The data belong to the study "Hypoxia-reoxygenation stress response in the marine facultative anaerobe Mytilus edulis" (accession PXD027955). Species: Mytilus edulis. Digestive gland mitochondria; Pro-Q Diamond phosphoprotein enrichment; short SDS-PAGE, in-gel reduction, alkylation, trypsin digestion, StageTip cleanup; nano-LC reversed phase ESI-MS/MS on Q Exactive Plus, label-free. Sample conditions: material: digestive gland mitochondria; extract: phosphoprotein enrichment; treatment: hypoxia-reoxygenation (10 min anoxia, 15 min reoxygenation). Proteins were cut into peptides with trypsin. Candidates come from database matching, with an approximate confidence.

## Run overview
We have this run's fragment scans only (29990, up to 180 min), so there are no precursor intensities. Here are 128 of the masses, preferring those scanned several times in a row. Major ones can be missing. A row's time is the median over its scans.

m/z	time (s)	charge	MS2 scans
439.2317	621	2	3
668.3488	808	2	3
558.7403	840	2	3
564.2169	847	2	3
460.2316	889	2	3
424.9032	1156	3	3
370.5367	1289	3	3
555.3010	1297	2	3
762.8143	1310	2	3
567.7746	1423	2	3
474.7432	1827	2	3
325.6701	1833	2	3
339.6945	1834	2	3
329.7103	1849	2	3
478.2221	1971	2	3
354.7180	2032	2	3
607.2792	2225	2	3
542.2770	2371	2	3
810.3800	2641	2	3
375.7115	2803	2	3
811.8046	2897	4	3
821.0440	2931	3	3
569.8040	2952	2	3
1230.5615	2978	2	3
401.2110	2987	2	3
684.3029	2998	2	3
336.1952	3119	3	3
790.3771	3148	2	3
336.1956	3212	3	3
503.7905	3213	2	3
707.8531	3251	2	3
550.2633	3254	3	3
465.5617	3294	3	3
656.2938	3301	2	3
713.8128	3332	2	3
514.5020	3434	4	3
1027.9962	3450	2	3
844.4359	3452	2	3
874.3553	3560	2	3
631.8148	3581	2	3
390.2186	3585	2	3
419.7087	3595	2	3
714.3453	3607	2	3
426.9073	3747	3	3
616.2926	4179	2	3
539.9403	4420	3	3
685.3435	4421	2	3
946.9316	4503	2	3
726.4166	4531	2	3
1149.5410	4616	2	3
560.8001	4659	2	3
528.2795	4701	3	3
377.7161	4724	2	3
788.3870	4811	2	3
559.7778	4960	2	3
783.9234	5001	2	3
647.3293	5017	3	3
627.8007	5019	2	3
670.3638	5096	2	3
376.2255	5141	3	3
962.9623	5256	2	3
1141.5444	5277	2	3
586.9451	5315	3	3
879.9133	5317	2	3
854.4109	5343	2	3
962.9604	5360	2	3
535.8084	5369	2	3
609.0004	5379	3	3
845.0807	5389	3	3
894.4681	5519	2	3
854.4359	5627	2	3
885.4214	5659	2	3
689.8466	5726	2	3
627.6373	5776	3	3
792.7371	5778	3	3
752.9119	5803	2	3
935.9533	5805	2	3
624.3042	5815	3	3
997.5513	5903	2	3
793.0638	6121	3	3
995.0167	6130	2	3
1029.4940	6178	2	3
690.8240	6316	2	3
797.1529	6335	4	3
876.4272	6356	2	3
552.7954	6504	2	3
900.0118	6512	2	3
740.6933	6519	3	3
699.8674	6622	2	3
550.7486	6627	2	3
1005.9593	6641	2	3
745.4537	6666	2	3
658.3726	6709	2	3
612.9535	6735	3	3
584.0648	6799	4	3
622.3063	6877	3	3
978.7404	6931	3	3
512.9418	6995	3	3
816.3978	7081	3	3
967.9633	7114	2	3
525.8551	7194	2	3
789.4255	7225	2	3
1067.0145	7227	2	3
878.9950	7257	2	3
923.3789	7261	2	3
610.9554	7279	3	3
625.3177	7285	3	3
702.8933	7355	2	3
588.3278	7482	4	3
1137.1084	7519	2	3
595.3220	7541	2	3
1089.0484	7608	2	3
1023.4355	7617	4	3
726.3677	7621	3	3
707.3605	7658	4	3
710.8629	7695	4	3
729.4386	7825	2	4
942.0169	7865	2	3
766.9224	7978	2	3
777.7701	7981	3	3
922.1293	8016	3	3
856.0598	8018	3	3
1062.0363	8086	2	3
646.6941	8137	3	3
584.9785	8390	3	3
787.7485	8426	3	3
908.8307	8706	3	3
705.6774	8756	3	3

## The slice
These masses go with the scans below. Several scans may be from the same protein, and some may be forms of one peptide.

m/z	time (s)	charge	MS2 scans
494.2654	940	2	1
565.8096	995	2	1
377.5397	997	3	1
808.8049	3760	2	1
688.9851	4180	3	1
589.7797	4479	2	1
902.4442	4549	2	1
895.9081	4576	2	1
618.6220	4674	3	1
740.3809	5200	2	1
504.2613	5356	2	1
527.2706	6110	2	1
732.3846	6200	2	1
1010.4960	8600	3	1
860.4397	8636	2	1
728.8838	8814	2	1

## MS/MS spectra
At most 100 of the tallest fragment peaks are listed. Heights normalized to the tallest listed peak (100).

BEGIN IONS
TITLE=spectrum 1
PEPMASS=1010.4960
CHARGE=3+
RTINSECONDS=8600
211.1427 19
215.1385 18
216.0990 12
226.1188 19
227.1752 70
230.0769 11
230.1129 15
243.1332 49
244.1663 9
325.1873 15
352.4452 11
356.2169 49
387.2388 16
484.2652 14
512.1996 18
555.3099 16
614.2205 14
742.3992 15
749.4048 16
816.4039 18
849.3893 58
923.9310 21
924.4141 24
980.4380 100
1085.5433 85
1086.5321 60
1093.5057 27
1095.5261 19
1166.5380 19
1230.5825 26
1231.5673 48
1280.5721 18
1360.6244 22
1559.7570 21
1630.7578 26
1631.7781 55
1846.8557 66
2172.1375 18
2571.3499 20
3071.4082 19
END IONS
Top candidate: ILELDNC[Carbamidomethyl]PLITDASLEHLMGC[Carbamidomethyl]QSLER selected as M+2
How sure: likely, 80%
Other candidates: ILELDN[Deamidated]C[Carbamidomethyl]PLITDASLEHLMGC[Carbamidomethyl]QSLER selected as M+1 - long shot, 5%
The 1 Da shift has two readings: isotope or deamidation.
Annotated peaks for the first candidate: y7 at 849.3893, y8 at 980.4380, y9 at 1093.5057, y10 at 1230.5825, y13 at 1559.7570, y14 at 1630.7578, y16 at 1846.8557, y16^2 at 923.9310, y19^2 at 1085.5433, b2 at 227.1752, b3 at 356.2169, int. IT at 215.1385, int. QS at 216.0990, int. DN at 230.0769, int. LE at 243.1332, int. C[Carbamidomethyl]PLI at 484.2652

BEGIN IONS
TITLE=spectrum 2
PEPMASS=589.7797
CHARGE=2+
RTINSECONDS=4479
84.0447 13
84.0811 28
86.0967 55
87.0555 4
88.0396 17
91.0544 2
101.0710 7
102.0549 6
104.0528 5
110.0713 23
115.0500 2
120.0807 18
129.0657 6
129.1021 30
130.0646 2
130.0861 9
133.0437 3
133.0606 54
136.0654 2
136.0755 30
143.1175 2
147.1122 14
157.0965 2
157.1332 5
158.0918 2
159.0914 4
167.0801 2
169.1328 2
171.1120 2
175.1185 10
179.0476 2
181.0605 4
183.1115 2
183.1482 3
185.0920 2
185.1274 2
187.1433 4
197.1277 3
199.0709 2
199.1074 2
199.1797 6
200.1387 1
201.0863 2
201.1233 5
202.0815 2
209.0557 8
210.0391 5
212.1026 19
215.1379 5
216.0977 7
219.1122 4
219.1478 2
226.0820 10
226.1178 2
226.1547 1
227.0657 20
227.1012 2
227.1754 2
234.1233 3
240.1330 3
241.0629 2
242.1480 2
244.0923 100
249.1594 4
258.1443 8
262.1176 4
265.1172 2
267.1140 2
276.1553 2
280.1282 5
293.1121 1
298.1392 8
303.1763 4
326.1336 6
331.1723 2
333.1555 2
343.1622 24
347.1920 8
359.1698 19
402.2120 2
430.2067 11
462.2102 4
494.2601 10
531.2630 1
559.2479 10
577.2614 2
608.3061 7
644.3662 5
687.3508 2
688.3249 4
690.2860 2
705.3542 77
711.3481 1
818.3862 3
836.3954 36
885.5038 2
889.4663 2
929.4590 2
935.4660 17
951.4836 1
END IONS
Top candidate: DQVMPNFAEK
How sure: near certain, 99%
Annotated peaks: y1 at 147.1122, y2 at 276.1553, y3 at 347.1920, y4 at 494.2601, y5 at 608.3061, y6 at 705.3542, y7 at 836.3954, y8 at 935.4660, b2 at 244.0923, b3 at 343.1622, y1-H2O at 129.1021, y1-NH3 at 130.0861, y2-H2O at 258.1443, y6-H2O at 687.3508, y6-NH3 at 688.3249, y7-H2O at 818.3862, b2-H2O at 226.0820, b2-NH3 at 227.0657, b3-NH3 at 326.1336, a1 at 88.0396, a2 at 216.0977, int. AE at 201.0863, int. PN at 212.1026, int. FA at 219.1122, int. NF-CO at 234.1233, int. NF at 262.1176, int. NFA at 333.1555, int. PNF at 359.1698, int. PNFA at 430.2067, int. PNFAE at 559.2479, Imm-E-H2O at 84.0447, Imm-K-NH3 at 84.0811, Imm-N at 87.0555, Imm-Q at 101.0710, Imm-E at 102.0549, Imm-M at 104.0528, Imm-F at 120.0807

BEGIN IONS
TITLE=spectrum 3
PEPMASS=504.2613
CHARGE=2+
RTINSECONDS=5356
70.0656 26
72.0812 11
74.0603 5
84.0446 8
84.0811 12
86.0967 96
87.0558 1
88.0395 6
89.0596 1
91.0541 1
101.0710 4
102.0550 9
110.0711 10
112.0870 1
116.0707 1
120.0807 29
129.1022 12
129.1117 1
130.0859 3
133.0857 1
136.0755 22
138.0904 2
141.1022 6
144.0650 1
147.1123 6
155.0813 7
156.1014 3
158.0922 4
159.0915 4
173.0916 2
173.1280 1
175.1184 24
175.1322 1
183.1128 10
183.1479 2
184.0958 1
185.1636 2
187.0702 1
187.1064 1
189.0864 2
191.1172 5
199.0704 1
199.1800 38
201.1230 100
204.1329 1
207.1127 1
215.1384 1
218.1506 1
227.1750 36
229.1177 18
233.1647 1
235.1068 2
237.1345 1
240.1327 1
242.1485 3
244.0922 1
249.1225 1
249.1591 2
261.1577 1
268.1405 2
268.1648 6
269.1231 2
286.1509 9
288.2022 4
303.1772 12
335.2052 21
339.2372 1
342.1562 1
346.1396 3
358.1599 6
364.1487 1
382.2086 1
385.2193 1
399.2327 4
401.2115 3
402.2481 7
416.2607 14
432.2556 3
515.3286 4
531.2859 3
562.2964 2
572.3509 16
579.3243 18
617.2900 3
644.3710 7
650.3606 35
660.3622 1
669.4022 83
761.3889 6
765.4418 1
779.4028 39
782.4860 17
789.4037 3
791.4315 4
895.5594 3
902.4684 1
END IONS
Top candidate: DLEAYLQR
How sure: near certain, 99%
Annotated peaks: y1 at 175.1184, y2 at 303.1772, y3 at 416.2607, y4 at 579.3243, y5 at 650.3606, y6 at 779.4028, b2 at 229.1177, b3 at 358.1599, y1-NH3 at 158.0922, y2-NH3 at 286.1509, y3-NH3 at 399.2327, y4-NH3 at 562.2964, y6-H2O at 761.3889, a1 at 88.0395, a2 at 201.1230, int. AY-CO at 207.1127, int. AY at 235.1068, int. LQ at 242.1485, int. EAY-H2O at 346.1396, int. EAY at 364.1487, Imm-E-H2O at 84.0446, Imm-L/I at 86.0967, Imm-Q at 101.0710, Imm-E at 102.0550, Imm-R-NH3 at 112.0870, Imm-R at 129.1117, Imm-Y at 136.0755

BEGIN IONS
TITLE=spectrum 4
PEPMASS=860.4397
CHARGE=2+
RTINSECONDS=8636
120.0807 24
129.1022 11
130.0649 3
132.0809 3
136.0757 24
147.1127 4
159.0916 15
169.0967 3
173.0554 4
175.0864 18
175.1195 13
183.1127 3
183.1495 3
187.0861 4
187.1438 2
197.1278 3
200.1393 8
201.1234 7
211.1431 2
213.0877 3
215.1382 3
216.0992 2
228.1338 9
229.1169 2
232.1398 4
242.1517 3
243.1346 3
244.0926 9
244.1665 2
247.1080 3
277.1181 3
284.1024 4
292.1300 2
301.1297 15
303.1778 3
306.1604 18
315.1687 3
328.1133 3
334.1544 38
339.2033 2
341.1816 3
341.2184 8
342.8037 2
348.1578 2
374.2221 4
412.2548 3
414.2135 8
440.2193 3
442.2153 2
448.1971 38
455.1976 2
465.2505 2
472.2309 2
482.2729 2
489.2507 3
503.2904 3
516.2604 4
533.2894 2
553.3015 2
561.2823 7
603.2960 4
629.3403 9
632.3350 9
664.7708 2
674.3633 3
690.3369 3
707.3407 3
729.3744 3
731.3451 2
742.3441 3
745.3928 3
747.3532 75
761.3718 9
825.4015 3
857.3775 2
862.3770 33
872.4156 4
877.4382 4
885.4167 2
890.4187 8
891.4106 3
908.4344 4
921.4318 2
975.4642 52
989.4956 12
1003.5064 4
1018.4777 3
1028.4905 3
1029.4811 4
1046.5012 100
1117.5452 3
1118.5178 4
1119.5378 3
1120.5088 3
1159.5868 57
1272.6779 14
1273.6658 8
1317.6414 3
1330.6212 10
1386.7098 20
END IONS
Top candidate: FWNLLALDGSNWQR
How sure: very likely, 90%
Annotated peaks: y1 at 175.1195, y2 at 303.1778, y3 at 489.2507, y4 at 603.2960, y5 at 690.3369, y6 at 747.3532, y7 at 862.3770, y8 at 975.4642, y9 at 1046.5012, y10 at 1159.5868, y11 at 1272.6779, y12 at 1386.7098, b2 at 334.1544, b3 at 448.1971, b4 at 561.2823, b5 at 674.3633, y3-NH3 at 472.2309, y9-H2O at 1028.4905, y9-NH3 at 1029.4811, a2 at 306.1604, a4 at 533.2894, int. DG at 173.0554, int. NL-CO at 200.1393, int. LD-CO at 201.1234, int. NL at 228.1338, int. LD at 229.1169, int. WN at 301.1297, int. NLL at 341.2184, int. NLLA at 412.2548, int. WNL at 414.2135, Imm-F at 120.0807, Imm-W at 159.0916

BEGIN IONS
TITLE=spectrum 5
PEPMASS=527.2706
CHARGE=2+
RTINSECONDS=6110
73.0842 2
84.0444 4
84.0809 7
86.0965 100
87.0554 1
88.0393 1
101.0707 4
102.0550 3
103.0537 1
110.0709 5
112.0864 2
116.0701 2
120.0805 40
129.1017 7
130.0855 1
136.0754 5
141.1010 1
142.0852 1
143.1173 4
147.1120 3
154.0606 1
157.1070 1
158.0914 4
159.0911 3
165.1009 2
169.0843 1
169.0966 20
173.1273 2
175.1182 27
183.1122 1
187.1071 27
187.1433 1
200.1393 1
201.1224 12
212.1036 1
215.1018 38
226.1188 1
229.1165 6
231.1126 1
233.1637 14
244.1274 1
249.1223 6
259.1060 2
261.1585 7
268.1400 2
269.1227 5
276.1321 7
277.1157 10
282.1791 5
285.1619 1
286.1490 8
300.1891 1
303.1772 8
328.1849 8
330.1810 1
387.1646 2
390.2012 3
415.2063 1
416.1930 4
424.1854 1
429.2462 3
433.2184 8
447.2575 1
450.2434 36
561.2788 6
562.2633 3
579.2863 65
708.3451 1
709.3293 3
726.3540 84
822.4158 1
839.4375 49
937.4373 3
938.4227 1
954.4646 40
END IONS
Top candidate: VDLFEFQR
How sure: near certain, 99%
Annotated peaks: y1 at 175.1182, y2 at 303.1772, y3 at 450.2434, y4 at 579.2863, y5 at 726.3540, y6 at 839.4375, y7 at 954.4646, b2 at 215.1018, b3 at 328.1849, y1-H2O at 157.1070, y1-NH3 at 158.0914, y2-NH3 at 286.1490, y3-NH3 at 433.2184, y4-H2O at 561.2788, y4-NH3 at 562.2633, y5-H2O at 708.3451, y5-NH3 at 709.3293, y6-NH3 at 822.4158, y7-NH3 at 937.4373, a2 at 187.1071, a3 at 300.1891, int. DL-CO at 201.1224, int. DL at 229.1165, int. LF-CO at 233.1637, int. FE-CO at 249.1223, int. FE-H2O at 259.1060, int. LF at 261.1585, int. FQ at 276.1321, int. FE at 277.1157, int. LFE at 390.2012, int. FEF at 424.1854, Imm-E-H2O at 84.0444, Imm-L/I at 86.0965, Imm-D at 88.0393, Imm-Q at 101.0707, Imm-E at 102.0550, Imm-R-NH3 at 112.0864, Imm-F at 120.0805

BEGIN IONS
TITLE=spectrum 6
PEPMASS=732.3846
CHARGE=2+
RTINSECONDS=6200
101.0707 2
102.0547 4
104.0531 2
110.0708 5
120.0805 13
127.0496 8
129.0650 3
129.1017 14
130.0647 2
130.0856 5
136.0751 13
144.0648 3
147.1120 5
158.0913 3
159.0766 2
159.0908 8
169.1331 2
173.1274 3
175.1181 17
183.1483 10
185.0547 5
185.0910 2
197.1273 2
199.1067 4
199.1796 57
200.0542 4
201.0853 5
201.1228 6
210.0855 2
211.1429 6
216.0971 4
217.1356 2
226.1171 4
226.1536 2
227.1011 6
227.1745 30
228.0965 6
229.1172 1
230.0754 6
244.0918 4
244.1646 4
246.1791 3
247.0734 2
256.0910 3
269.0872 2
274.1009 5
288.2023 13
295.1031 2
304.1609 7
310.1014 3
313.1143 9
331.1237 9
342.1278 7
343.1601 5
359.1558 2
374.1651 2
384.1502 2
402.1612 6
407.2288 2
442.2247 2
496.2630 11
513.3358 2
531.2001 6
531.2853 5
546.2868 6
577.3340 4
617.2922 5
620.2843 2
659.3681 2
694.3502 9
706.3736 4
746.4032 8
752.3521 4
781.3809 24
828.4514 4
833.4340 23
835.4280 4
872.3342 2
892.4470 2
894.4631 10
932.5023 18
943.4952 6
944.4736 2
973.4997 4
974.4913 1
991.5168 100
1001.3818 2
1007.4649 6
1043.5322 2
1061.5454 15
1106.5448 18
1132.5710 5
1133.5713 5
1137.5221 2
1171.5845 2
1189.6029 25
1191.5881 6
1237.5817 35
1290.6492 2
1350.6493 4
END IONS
Top candidate: IIMDPLSYNEIR
How sure: near certain, 99%
Annotated peaks: y1 at 175.1181, y2 at 288.2023, y4 at 531.2853, y5 at 694.3502, y6 at 781.3809, y7 at 894.4631, y8 at 991.5168, y8^2 at 496.2630, y9 at 1106.5448, y10 at 1237.5817, b2 at 227.1745, y1-NH3 at 158.0913, y8-H2O at 973.4997, y8-NH3 at 974.4913, a2 at 199.1796, int. LS-CO at 173.1274, int. PL-CO at 183.1483, int. LS at 201.1228, int. PL at 211.1429, int. NE-CO at 216.0971, int. NE at 244.0918, int. MD at 247.0734, Imm-E at 102.0547, Imm-M at 104.0531, Imm-Y at 136.0751

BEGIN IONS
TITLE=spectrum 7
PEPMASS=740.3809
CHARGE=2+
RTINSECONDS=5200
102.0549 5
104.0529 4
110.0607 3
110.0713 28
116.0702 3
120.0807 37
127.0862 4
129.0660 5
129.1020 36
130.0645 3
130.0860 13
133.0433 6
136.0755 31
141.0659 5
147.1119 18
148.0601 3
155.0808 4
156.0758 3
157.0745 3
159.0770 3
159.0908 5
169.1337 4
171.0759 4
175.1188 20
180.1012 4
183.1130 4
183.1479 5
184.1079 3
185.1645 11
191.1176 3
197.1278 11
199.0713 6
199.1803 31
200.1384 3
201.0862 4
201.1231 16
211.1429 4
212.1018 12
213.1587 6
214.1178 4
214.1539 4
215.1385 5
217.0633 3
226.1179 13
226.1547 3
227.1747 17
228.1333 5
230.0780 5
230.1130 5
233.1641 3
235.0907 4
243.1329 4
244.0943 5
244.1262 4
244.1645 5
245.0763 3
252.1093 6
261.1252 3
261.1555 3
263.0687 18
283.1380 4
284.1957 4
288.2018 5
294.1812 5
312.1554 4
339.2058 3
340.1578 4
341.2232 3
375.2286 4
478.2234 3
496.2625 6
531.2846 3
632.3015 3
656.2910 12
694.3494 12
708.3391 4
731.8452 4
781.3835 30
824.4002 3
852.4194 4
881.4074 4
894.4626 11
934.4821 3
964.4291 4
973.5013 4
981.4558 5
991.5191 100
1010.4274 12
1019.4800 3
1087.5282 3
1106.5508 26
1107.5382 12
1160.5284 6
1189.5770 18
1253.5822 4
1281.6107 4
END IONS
Relative to scan 6, the neutral mass is about 15.99 Da heavier. Shared peaks include that scan's y2, y4, y5, y6, y7, y8, y8^2 and y9. Moved by the same mass: scan 6's y10 to 1253.5822.
Top candidate: IIM[Oxidation]DPLSYNEIR
How sure: near certain, 99%
Annotated peaks: y1 at 175.1188, y2 at 288.2018, y4 at 531.2846, y5 at 694.3494, y6 at 781.3835, y7 at 894.4626, y8 at 991.5191, y8^2 at 496.2625, y9 at 1106.5508, y10 at 1253.5822, b2 at 227.1747, y8-H2O at 973.5013, y10-CH4SO at 1189.5770, a2 at 199.1803, Imm-E at 102.0549, Imm-M at 104.0529, Imm-Y at 136.0755

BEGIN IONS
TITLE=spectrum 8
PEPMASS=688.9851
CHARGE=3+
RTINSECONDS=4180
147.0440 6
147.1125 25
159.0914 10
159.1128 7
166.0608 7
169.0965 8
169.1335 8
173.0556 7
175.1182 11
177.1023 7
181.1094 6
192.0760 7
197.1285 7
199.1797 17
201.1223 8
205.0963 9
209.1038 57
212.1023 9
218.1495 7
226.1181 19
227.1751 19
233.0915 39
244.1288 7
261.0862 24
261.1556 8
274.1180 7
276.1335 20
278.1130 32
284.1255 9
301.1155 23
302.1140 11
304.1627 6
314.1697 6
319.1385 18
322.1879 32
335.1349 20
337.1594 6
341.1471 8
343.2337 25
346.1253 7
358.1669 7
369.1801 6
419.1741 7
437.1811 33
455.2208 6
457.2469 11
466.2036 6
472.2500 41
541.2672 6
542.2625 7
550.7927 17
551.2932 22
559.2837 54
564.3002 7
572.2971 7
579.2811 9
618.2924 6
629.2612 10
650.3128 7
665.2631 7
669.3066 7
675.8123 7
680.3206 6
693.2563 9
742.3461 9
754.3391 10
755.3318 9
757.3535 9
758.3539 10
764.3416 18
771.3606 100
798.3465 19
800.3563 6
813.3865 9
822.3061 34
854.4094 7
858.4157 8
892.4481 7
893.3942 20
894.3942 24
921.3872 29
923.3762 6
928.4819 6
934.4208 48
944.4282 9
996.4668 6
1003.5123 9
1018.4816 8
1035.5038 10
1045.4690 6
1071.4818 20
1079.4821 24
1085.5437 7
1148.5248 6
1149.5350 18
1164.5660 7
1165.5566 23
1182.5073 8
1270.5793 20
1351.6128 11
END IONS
Top candidate: YNGFALEAQHYPDSPNNK
How sure: near certain, 99%
Annotated peaks: y1 at 147.1125, y2 at 261.1556, y4 at 472.2500, y5 at 559.2837, y7 at 771.3606, y8 at 934.4208, y9 at 1071.4818, y11 at 1270.5793, b2 at 278.1130, b3 at 335.1349, y2-NH3 at 244.1288, y4-NH3 at 455.2208, y5-H2O at 541.2672, y7-NH3 at 754.3391, y10-NH3 at 1182.5073, b2-NH3 at 261.0862, int. GFA at 276.1335, int. ALE at 314.1697, int. NGF at 319.1385, int. AQH at 337.1594, int. EAQH at 466.2036

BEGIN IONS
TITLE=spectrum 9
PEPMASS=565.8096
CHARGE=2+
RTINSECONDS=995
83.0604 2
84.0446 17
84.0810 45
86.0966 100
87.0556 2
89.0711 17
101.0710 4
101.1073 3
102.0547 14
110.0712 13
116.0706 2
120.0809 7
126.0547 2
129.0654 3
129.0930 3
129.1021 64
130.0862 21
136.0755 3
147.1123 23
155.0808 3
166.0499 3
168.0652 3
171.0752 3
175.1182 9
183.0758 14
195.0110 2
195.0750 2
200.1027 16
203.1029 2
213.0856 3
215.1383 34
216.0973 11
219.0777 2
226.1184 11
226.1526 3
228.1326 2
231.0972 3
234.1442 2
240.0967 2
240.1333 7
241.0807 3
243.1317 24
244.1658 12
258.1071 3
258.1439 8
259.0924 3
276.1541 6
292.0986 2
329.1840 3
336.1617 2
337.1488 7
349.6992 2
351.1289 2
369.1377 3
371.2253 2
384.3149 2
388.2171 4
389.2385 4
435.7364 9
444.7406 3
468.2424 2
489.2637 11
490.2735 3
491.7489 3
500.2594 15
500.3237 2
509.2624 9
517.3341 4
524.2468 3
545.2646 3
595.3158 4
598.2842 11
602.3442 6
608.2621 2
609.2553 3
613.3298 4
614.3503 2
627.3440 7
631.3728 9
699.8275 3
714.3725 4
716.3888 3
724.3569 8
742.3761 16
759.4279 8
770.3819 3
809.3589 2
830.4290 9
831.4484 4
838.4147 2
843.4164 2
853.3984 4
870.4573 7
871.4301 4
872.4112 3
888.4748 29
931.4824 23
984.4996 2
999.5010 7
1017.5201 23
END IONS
Top candidate: IEEQNKLEK
How sure: very likely, 90%
Annotated peaks: y1 at 147.1123, y2 at 276.1541, y3 at 389.2385, y4 at 517.3341, y5 at 631.3728, y6 at 759.4279, y7 at 888.4748, y7^2 at 444.7406, y8 at 1017.5201, y8^2 at 509.2624, b2 at 243.1317, b6 at 742.3761, b8 at 984.4996, y1-H2O at 129.1021, y1-NH3 at 130.0862, y2-H2O at 258.1439, y3-H2O at 371.2253, y5-NH3 at 614.3503, y7-H2O at 870.4573, y7-H2O^2 at 435.7364, y8-H2O at 999.5010, y8-H2O^2 at 500.2594, b6-H2O at 724.3569, b7-NH3 at 838.4147, a2 at 215.1383, a6 at 714.3725, int. EE-CO at 231.0972, int. EQ-H2O at 240.0967, int. EE-H2O at 241.0807, int. EQ at 258.1071, int. EE at 259.0924, Imm-E-H2O at 84.0446, Imm-K-NH3 at 84.0810, Imm-L/I at 86.0966, Imm-N at 87.0556, Imm-Q at 101.0710, Imm-K at 101.1073, Imm-E at 102.0547

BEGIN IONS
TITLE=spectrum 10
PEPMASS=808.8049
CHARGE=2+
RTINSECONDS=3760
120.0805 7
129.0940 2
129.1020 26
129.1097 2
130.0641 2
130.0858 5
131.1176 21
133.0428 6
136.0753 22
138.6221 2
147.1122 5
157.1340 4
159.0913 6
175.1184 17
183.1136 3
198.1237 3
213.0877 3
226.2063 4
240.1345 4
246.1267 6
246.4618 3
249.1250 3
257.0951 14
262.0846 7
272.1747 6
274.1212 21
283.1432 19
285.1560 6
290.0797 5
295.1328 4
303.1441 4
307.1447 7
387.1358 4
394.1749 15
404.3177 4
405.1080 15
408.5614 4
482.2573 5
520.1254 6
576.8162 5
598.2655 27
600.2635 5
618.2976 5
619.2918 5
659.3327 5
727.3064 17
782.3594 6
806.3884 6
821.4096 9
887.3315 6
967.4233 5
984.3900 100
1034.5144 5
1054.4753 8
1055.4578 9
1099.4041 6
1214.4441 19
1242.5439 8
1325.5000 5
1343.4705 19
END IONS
Top candidate: LC[Carbamidomethyl]EDDPC[Carbamidomethyl]EGFSC[Carbamidomethyl]K
How sure: near certain, 99%
Annotated peaks: y1 at 147.1122, y2 at 307.1447, y3 at 394.1749, y5 at 598.2655, y6 at 727.3064, y7 at 887.3315, y8 at 984.3900, y9 at 1099.4041, y10 at 1214.4441, y11 at 1343.4705, b2 at 274.1212, y1-H2O at 129.1020, y1-NH3 at 130.0858, a2 at 246.1267, int. DP at 213.0877, int. C[Carbamidomethyl]E-CO at 262.0846, int. C[Carbamidomethyl]E at 290.0797, int. C[Carbamidomethyl]ED at 405.1080, Imm-F at 120.0805, Imm-C(cam) at 133.0428

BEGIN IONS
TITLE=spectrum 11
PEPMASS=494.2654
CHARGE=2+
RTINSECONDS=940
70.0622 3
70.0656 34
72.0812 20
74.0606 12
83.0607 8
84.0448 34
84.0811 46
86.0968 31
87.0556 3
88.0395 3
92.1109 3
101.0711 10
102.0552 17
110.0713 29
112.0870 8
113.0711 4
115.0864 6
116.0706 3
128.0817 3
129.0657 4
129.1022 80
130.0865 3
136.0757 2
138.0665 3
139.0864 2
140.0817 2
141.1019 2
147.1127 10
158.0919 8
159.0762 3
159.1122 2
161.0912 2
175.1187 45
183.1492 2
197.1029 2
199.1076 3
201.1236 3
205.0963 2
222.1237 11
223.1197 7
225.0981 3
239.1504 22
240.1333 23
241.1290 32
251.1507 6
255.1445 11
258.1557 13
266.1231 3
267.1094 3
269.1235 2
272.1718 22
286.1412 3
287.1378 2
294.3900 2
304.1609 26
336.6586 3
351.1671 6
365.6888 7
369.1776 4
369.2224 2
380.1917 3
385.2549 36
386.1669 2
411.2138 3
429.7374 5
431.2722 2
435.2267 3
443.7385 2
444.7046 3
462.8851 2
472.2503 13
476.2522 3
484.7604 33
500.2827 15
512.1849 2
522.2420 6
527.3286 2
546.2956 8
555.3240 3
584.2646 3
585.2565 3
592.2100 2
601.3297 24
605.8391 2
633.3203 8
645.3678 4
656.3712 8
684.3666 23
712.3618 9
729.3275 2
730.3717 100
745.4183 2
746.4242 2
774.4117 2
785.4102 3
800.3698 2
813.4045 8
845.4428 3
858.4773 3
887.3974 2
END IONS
Top candidate: TRPSLEER
How sure: near certain, 99%
Annotated peaks: y1 at 175.1187, y2 at 304.1609, y5 at 633.3203, y6 at 730.3717, y6^2 at 365.6888, y7^2 at 443.7385, b2 at 258.1557, b5 at 555.3240, b6 at 684.3666, b7 at 813.4045, y1-NH3 at 158.0919, y2-NH3 at 287.1378, y6-H2O at 712.3618, y7-NH3^2 at 435.2267, b2-NH3 at 241.1290, a1 at 74.0606, a5 at 527.3286, a6 at 656.3712, a7 at 785.4102, Imm-P at 70.0656, Imm-E-H2O at 84.0448, Imm-L/I at 86.0968, Imm-E at 102.0552, Imm-R-NH3 at 112.0870

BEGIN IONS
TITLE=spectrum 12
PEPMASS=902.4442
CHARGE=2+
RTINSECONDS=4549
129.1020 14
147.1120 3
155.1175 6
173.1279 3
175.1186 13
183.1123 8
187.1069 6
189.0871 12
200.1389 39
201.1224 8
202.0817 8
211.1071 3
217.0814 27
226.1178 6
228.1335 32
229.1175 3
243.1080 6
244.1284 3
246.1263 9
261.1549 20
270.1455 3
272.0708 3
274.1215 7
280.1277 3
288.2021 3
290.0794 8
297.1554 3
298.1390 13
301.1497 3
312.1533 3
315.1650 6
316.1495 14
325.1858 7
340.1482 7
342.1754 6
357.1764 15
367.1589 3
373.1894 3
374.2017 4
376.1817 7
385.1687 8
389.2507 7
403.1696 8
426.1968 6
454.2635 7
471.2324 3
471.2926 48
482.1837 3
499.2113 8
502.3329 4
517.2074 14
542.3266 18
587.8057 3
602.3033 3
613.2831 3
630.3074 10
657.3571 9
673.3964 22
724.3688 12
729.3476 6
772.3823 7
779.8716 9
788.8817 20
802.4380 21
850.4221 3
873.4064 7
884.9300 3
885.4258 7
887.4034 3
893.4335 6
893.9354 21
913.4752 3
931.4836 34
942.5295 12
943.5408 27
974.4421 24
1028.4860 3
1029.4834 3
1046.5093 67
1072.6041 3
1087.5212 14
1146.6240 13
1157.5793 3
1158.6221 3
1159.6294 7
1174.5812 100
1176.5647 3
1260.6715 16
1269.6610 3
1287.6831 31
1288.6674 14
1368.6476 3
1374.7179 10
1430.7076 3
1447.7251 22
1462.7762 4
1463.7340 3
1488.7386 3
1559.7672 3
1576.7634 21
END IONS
Top candidate: SEVSNISISDDDAPINK
How sure: very likely, 90%
Annotated peaks: y1 at 147.1120, y2 at 261.1549, y4 at 471.2926, y5 at 542.3266, y6 at 657.3571, y7 at 772.3823, y8 at 887.4034, y9 at 974.4421, y10 at 1087.5212, b2 at 217.0814, b3 at 316.1495, b6 at 630.3074, y1-H2O at 129.1020, y2-NH3 at 244.1284, y4-NH3 at 454.2635, b3-H2O at 298.1390, b4-H2O at 385.1687, b5-H2O at 499.2113, b6-NH3 at 613.2831, a2 at 189.0871, parent-H2O^2 at 893.4335, int. SNI-H2O at 297.1554, int. VSN at 301.1497, int. SNI at 315.1650, int. PIN at 325.1858
Another precursor seems to contribute: NIEC[Carbamidomethyl]LKDEEGNLTIR, 2+, precursor 902.45. Ions: y1 at 175.1186, b2 at 228.1335, y2 at 288.2021, b3 at 357.1764, y3 at 389.2507, y4 at 502.3329, b4 at 517.2074, y6 at 673.3964, y7 at 802.4380, b7 at 873.4064, y8 at 931.4836, y9 at 1046.5093, y11 at 1287.6831, y12 at 1447.7251, y13 at 1576.7634

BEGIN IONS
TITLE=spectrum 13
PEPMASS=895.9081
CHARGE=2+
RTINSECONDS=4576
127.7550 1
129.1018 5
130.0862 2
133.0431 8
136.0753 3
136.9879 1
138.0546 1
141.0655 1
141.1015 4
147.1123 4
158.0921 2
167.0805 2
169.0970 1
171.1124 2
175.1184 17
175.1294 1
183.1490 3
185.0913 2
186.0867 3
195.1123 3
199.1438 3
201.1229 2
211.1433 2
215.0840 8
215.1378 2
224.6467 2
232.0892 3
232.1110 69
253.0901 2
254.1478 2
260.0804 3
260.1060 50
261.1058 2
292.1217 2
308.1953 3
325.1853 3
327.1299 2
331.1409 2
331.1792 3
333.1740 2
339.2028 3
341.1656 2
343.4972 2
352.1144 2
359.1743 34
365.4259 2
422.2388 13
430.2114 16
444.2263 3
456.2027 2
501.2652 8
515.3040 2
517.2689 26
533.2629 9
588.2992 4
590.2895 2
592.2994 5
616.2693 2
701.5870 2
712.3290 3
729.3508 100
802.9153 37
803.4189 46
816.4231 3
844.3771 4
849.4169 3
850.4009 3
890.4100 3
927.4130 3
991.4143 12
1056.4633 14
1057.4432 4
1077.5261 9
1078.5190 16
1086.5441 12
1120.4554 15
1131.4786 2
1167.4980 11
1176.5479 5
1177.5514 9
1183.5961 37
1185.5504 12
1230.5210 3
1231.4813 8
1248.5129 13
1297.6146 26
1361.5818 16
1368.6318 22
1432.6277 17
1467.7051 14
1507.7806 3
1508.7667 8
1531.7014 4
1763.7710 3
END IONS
Top candidate: C[Carbamidomethyl]VVALQEM[Oxidation]DPDNLDR
How sure: near certain, 99%
Annotated peaks: y1 at 175.1184, y4 at 517.2689, y6 at 729.3508, y7 at 844.3771, y8 at 991.4143, y9 at 1120.4554, y10 at 1248.5129, y12 at 1432.6277, y13 at 1531.7014, b2 at 260.1060, b3 at 359.1743, b4 at 430.2114, y1-NH3 at 158.0921, y6-NH3 at 712.3290, y8-CH4SO at 927.4130, y9-CH4SO at 1056.4633, y10-NH3 at 1231.4813, y12-CH4SO at 1368.6318, y13-CH4SO at 1467.7051, b3-H2O at 341.1656, a1 at 133.0431, a2 at 232.1110, a3 at 331.1792, int. VA at 171.1124, int. VV at 199.1438, int. PDN at 327.1299

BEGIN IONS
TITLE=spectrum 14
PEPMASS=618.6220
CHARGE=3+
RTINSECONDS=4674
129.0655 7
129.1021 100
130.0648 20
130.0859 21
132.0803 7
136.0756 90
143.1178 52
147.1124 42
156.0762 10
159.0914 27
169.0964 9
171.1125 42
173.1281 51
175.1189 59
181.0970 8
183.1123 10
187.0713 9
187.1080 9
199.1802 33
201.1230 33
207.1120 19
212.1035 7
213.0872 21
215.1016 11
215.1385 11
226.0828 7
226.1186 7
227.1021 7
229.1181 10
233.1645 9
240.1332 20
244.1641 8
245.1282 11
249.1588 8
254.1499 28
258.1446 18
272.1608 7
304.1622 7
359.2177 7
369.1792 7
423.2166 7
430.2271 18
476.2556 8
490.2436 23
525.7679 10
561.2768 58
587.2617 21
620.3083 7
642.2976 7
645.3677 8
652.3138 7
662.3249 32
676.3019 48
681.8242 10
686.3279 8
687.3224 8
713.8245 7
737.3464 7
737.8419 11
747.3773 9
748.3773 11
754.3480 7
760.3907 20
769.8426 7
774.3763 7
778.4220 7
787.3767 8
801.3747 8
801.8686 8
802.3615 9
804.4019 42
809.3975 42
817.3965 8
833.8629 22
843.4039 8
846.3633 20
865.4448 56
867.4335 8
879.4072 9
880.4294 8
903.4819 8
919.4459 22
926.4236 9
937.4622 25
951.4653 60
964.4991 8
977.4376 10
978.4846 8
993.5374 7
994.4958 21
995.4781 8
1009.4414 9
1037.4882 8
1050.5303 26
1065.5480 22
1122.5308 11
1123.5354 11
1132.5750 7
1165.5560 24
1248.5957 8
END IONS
Top candidate: VAQENM[Oxidation]DVFKDAWER
How sure: near certain, 99%
Annotated peaks: y1 at 175.1189, y2 at 304.1622, y3 at 490.2436, y4 at 561.2768, y5 at 676.3019, y6 at 804.4019, y7 at 951.4653, y8 at 1050.5303, y8^2 at 525.7679, y9 at 1165.5560, y11^2 at 713.8245, b2 at 171.1125, y6-NH3 at 787.3767, y10-CH4SO at 1248.5957, y11-CH4SO^2 at 681.8242, y12-NH3^2 at 769.8426, y13-NH3^2 at 833.8629, a2 at 143.1178, Imm-W at 159.0914

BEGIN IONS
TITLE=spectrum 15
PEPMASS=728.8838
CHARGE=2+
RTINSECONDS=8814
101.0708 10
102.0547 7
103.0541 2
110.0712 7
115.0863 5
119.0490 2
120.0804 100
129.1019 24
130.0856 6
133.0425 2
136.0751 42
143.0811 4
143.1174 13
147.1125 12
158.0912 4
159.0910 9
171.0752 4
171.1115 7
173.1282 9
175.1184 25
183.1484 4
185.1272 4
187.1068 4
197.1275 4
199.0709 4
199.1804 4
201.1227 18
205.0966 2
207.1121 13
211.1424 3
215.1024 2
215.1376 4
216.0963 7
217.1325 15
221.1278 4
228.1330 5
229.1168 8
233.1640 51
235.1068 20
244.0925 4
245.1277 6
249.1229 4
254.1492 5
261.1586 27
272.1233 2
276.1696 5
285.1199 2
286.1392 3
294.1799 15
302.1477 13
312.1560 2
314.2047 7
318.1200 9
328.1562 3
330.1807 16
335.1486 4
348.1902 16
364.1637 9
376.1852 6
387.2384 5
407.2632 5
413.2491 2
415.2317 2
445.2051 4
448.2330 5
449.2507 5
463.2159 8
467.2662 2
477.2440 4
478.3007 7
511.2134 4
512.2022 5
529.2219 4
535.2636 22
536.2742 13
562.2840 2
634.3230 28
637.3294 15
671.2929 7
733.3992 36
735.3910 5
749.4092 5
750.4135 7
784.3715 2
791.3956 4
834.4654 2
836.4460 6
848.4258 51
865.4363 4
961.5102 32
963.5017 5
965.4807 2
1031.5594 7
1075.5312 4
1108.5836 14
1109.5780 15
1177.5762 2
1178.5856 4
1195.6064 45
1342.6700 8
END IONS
Top candidate: IFSFLDVVSLC[Carbamidomethyl]R selected as M+1
How sure: very likely, 90%
Annotated peaks: y1 at 175.1184, y2 at 335.1486, y3 at 448.2330, y4 at 535.2636, y6 at 733.3992, y7 at 848.4258, y8 at 961.5102, y9 at 1108.5836, y10 at 1195.6064, y11 at 1342.6700, b2 at 261.1586, b3 at 348.1902, y1-NH3 at 158.0912, y2-NH3 at 318.1200, y10-NH3 at 1178.5856, b3-H2O at 330.1807, b4-H2O at 477.2440, a2 at 233.1640, int. SL-CO at 173.1282, int. VS at 187.1068, int. SL at 201.1227, int. FS-CO at 207.1121, int. DV at 215.1024, int. LD at 229.1168, int. FS at 235.1068, int. FLD at 376.1852, int. SFLD at 463.2159, Imm-F at 120.0804, Imm-C(cam) at 133.0425, y9+i at 1109.5780

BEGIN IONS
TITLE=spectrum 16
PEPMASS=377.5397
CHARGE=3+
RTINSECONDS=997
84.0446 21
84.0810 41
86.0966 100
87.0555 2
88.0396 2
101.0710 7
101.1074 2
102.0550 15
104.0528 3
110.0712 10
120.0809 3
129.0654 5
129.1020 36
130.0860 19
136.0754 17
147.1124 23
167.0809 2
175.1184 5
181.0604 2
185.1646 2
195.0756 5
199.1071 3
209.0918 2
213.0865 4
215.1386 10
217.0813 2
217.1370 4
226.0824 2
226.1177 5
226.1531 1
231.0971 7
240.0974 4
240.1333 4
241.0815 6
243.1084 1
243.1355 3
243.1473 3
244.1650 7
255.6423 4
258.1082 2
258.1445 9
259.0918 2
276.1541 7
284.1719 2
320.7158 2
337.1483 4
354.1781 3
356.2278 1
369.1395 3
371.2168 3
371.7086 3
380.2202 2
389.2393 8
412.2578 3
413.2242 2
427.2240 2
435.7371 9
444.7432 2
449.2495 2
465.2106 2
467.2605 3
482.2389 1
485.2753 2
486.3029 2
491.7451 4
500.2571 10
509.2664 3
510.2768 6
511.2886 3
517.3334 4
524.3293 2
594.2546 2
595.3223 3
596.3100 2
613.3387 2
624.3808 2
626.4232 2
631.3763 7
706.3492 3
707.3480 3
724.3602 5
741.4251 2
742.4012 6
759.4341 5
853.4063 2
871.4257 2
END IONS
Same neutral mass as scan 9, at another charge and at about the same time. The peaks in common include scan 9's y1, y2, y3, y4, y5, y6, y7^2 and y8^2.
Top candidate: IEEQNKLEK
How sure: near certain, 99%
Annotated peaks: y1 at 147.1124, y2 at 276.1541, y3 at 389.2393, y4 at 517.3334, y5 at 631.3763, y6 at 759.4341, y6^2 at 380.2202, y7^2 at 444.7432, y8^2 at 509.2664, b2 at 243.1355, y1-H2O at 129.1020, y1-NH3 at 130.0860, y2-H2O at 258.1445, y6-H2O at 741.4251, y6-NH3 at 742.4012, y6-H2O^2 at 371.2168, y6-NH3^2 at 371.7086, y7-H2O^2 at 435.7371, y8-H2O^2 at 500.2571, b6-H2O at 724.3602, a2 at 215.1386, int. EE-CO at 231.0971, int. EQ-H2O at 240.0974, int. EE-H2O at 241.0815, int. QN at 243.1084, int. EQ at 258.1082, int. EE at 259.0918, int. NKL at 356.2278, Imm-E-H2O at 84.0446, Imm-K-NH3 at 84.0810, Imm-L/I at 86.0966, Imm-N at 87.0555, Imm-Q at 101.0710, Imm-K at 101.1074, Imm-E at 102.0550

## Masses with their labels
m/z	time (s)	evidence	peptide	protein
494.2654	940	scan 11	TRPSLEER	CTNNA (A0A8S3RZT4)
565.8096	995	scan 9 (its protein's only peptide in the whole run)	IEEQNKLEK	AP complex subunit sigma (A0A8S3SA30) (rests on one peptide)
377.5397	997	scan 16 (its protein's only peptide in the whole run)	IEEQNKLEK	AP complex subunit sigma (A0A8S3SA30) (rests on one peptide)
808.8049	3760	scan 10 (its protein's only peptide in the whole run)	LC[Carbamidomethyl]EDDPC[Carbamidomethyl]EGFSC[Carbamidomethyl]K	Fibropellin-3,Sushi, von Willebrand factor type A, EGF and pentraxin domain-containing protein 1 (A0A8S3R9B3) (rests on one peptide)
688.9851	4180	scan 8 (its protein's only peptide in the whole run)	YNGFALEAQHYPDSPNNK	Aldose 1-epimerase (A0A8S3TBW4) (rests on one peptide)
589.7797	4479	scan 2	DQVMPNFAEK	CTNNA (A0A8S3RZT4)
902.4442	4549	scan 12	SEVSNISISDDDAPINK	FBXL2_20 (A0A8S3R368)
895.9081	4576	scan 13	C[Carbamidomethyl]VVALQEM[Oxidation]DPDNLDR	CTNNA (A0A8S3RZT4)
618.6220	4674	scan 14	VAQENM[Oxidation]DVFKDAWER	CTNNA (A0A8S3RZT4)
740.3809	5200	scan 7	IIM[Oxidation]DPLSYNEIR	CTNNA (A0A8S3RZT4)
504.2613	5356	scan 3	DLEAYLQR	CTNNA (A0A8S3RZT4)
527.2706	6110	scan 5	VDLFEFQR	FBXL2_20 (A0A8S3R368)
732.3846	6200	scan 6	IIMDPLSYNEIR	CTNNA (A0A8S3RZT4)
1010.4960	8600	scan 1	ILELDNC[Carbamidomethyl]PLITDASLEHLMGC[Carbamidomethyl]QSLER selected as M+2 (uncertain)	FBXL2_20 (A0A8S3R368)
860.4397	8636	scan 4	FWNLLALDGSNWQR	FBXL2_20 (A0A8S3R368)
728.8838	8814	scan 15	IFSFLDVVSLC[Carbamidomethyl]R selected as M+1	FBXL2_20 (A0A8S3R368)

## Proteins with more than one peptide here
- Scans 1, 4, 5, 12 and 15: 5 peptides of FBXL2_20 (MEDL_15824, A0A8S3R368). These scans cover residues 15-31, 41-52, 59-80 and 341-366 of its 419 residues.
- Scans 2, 3, 6, 7, 11, 13 and 14: 6 peptides of CTNNA (MEDL_25726, A0A8S3RZT4). These scans cover residues 200-219, 390-404, 437-451, 492-501 and 688-695 of its 817 residues.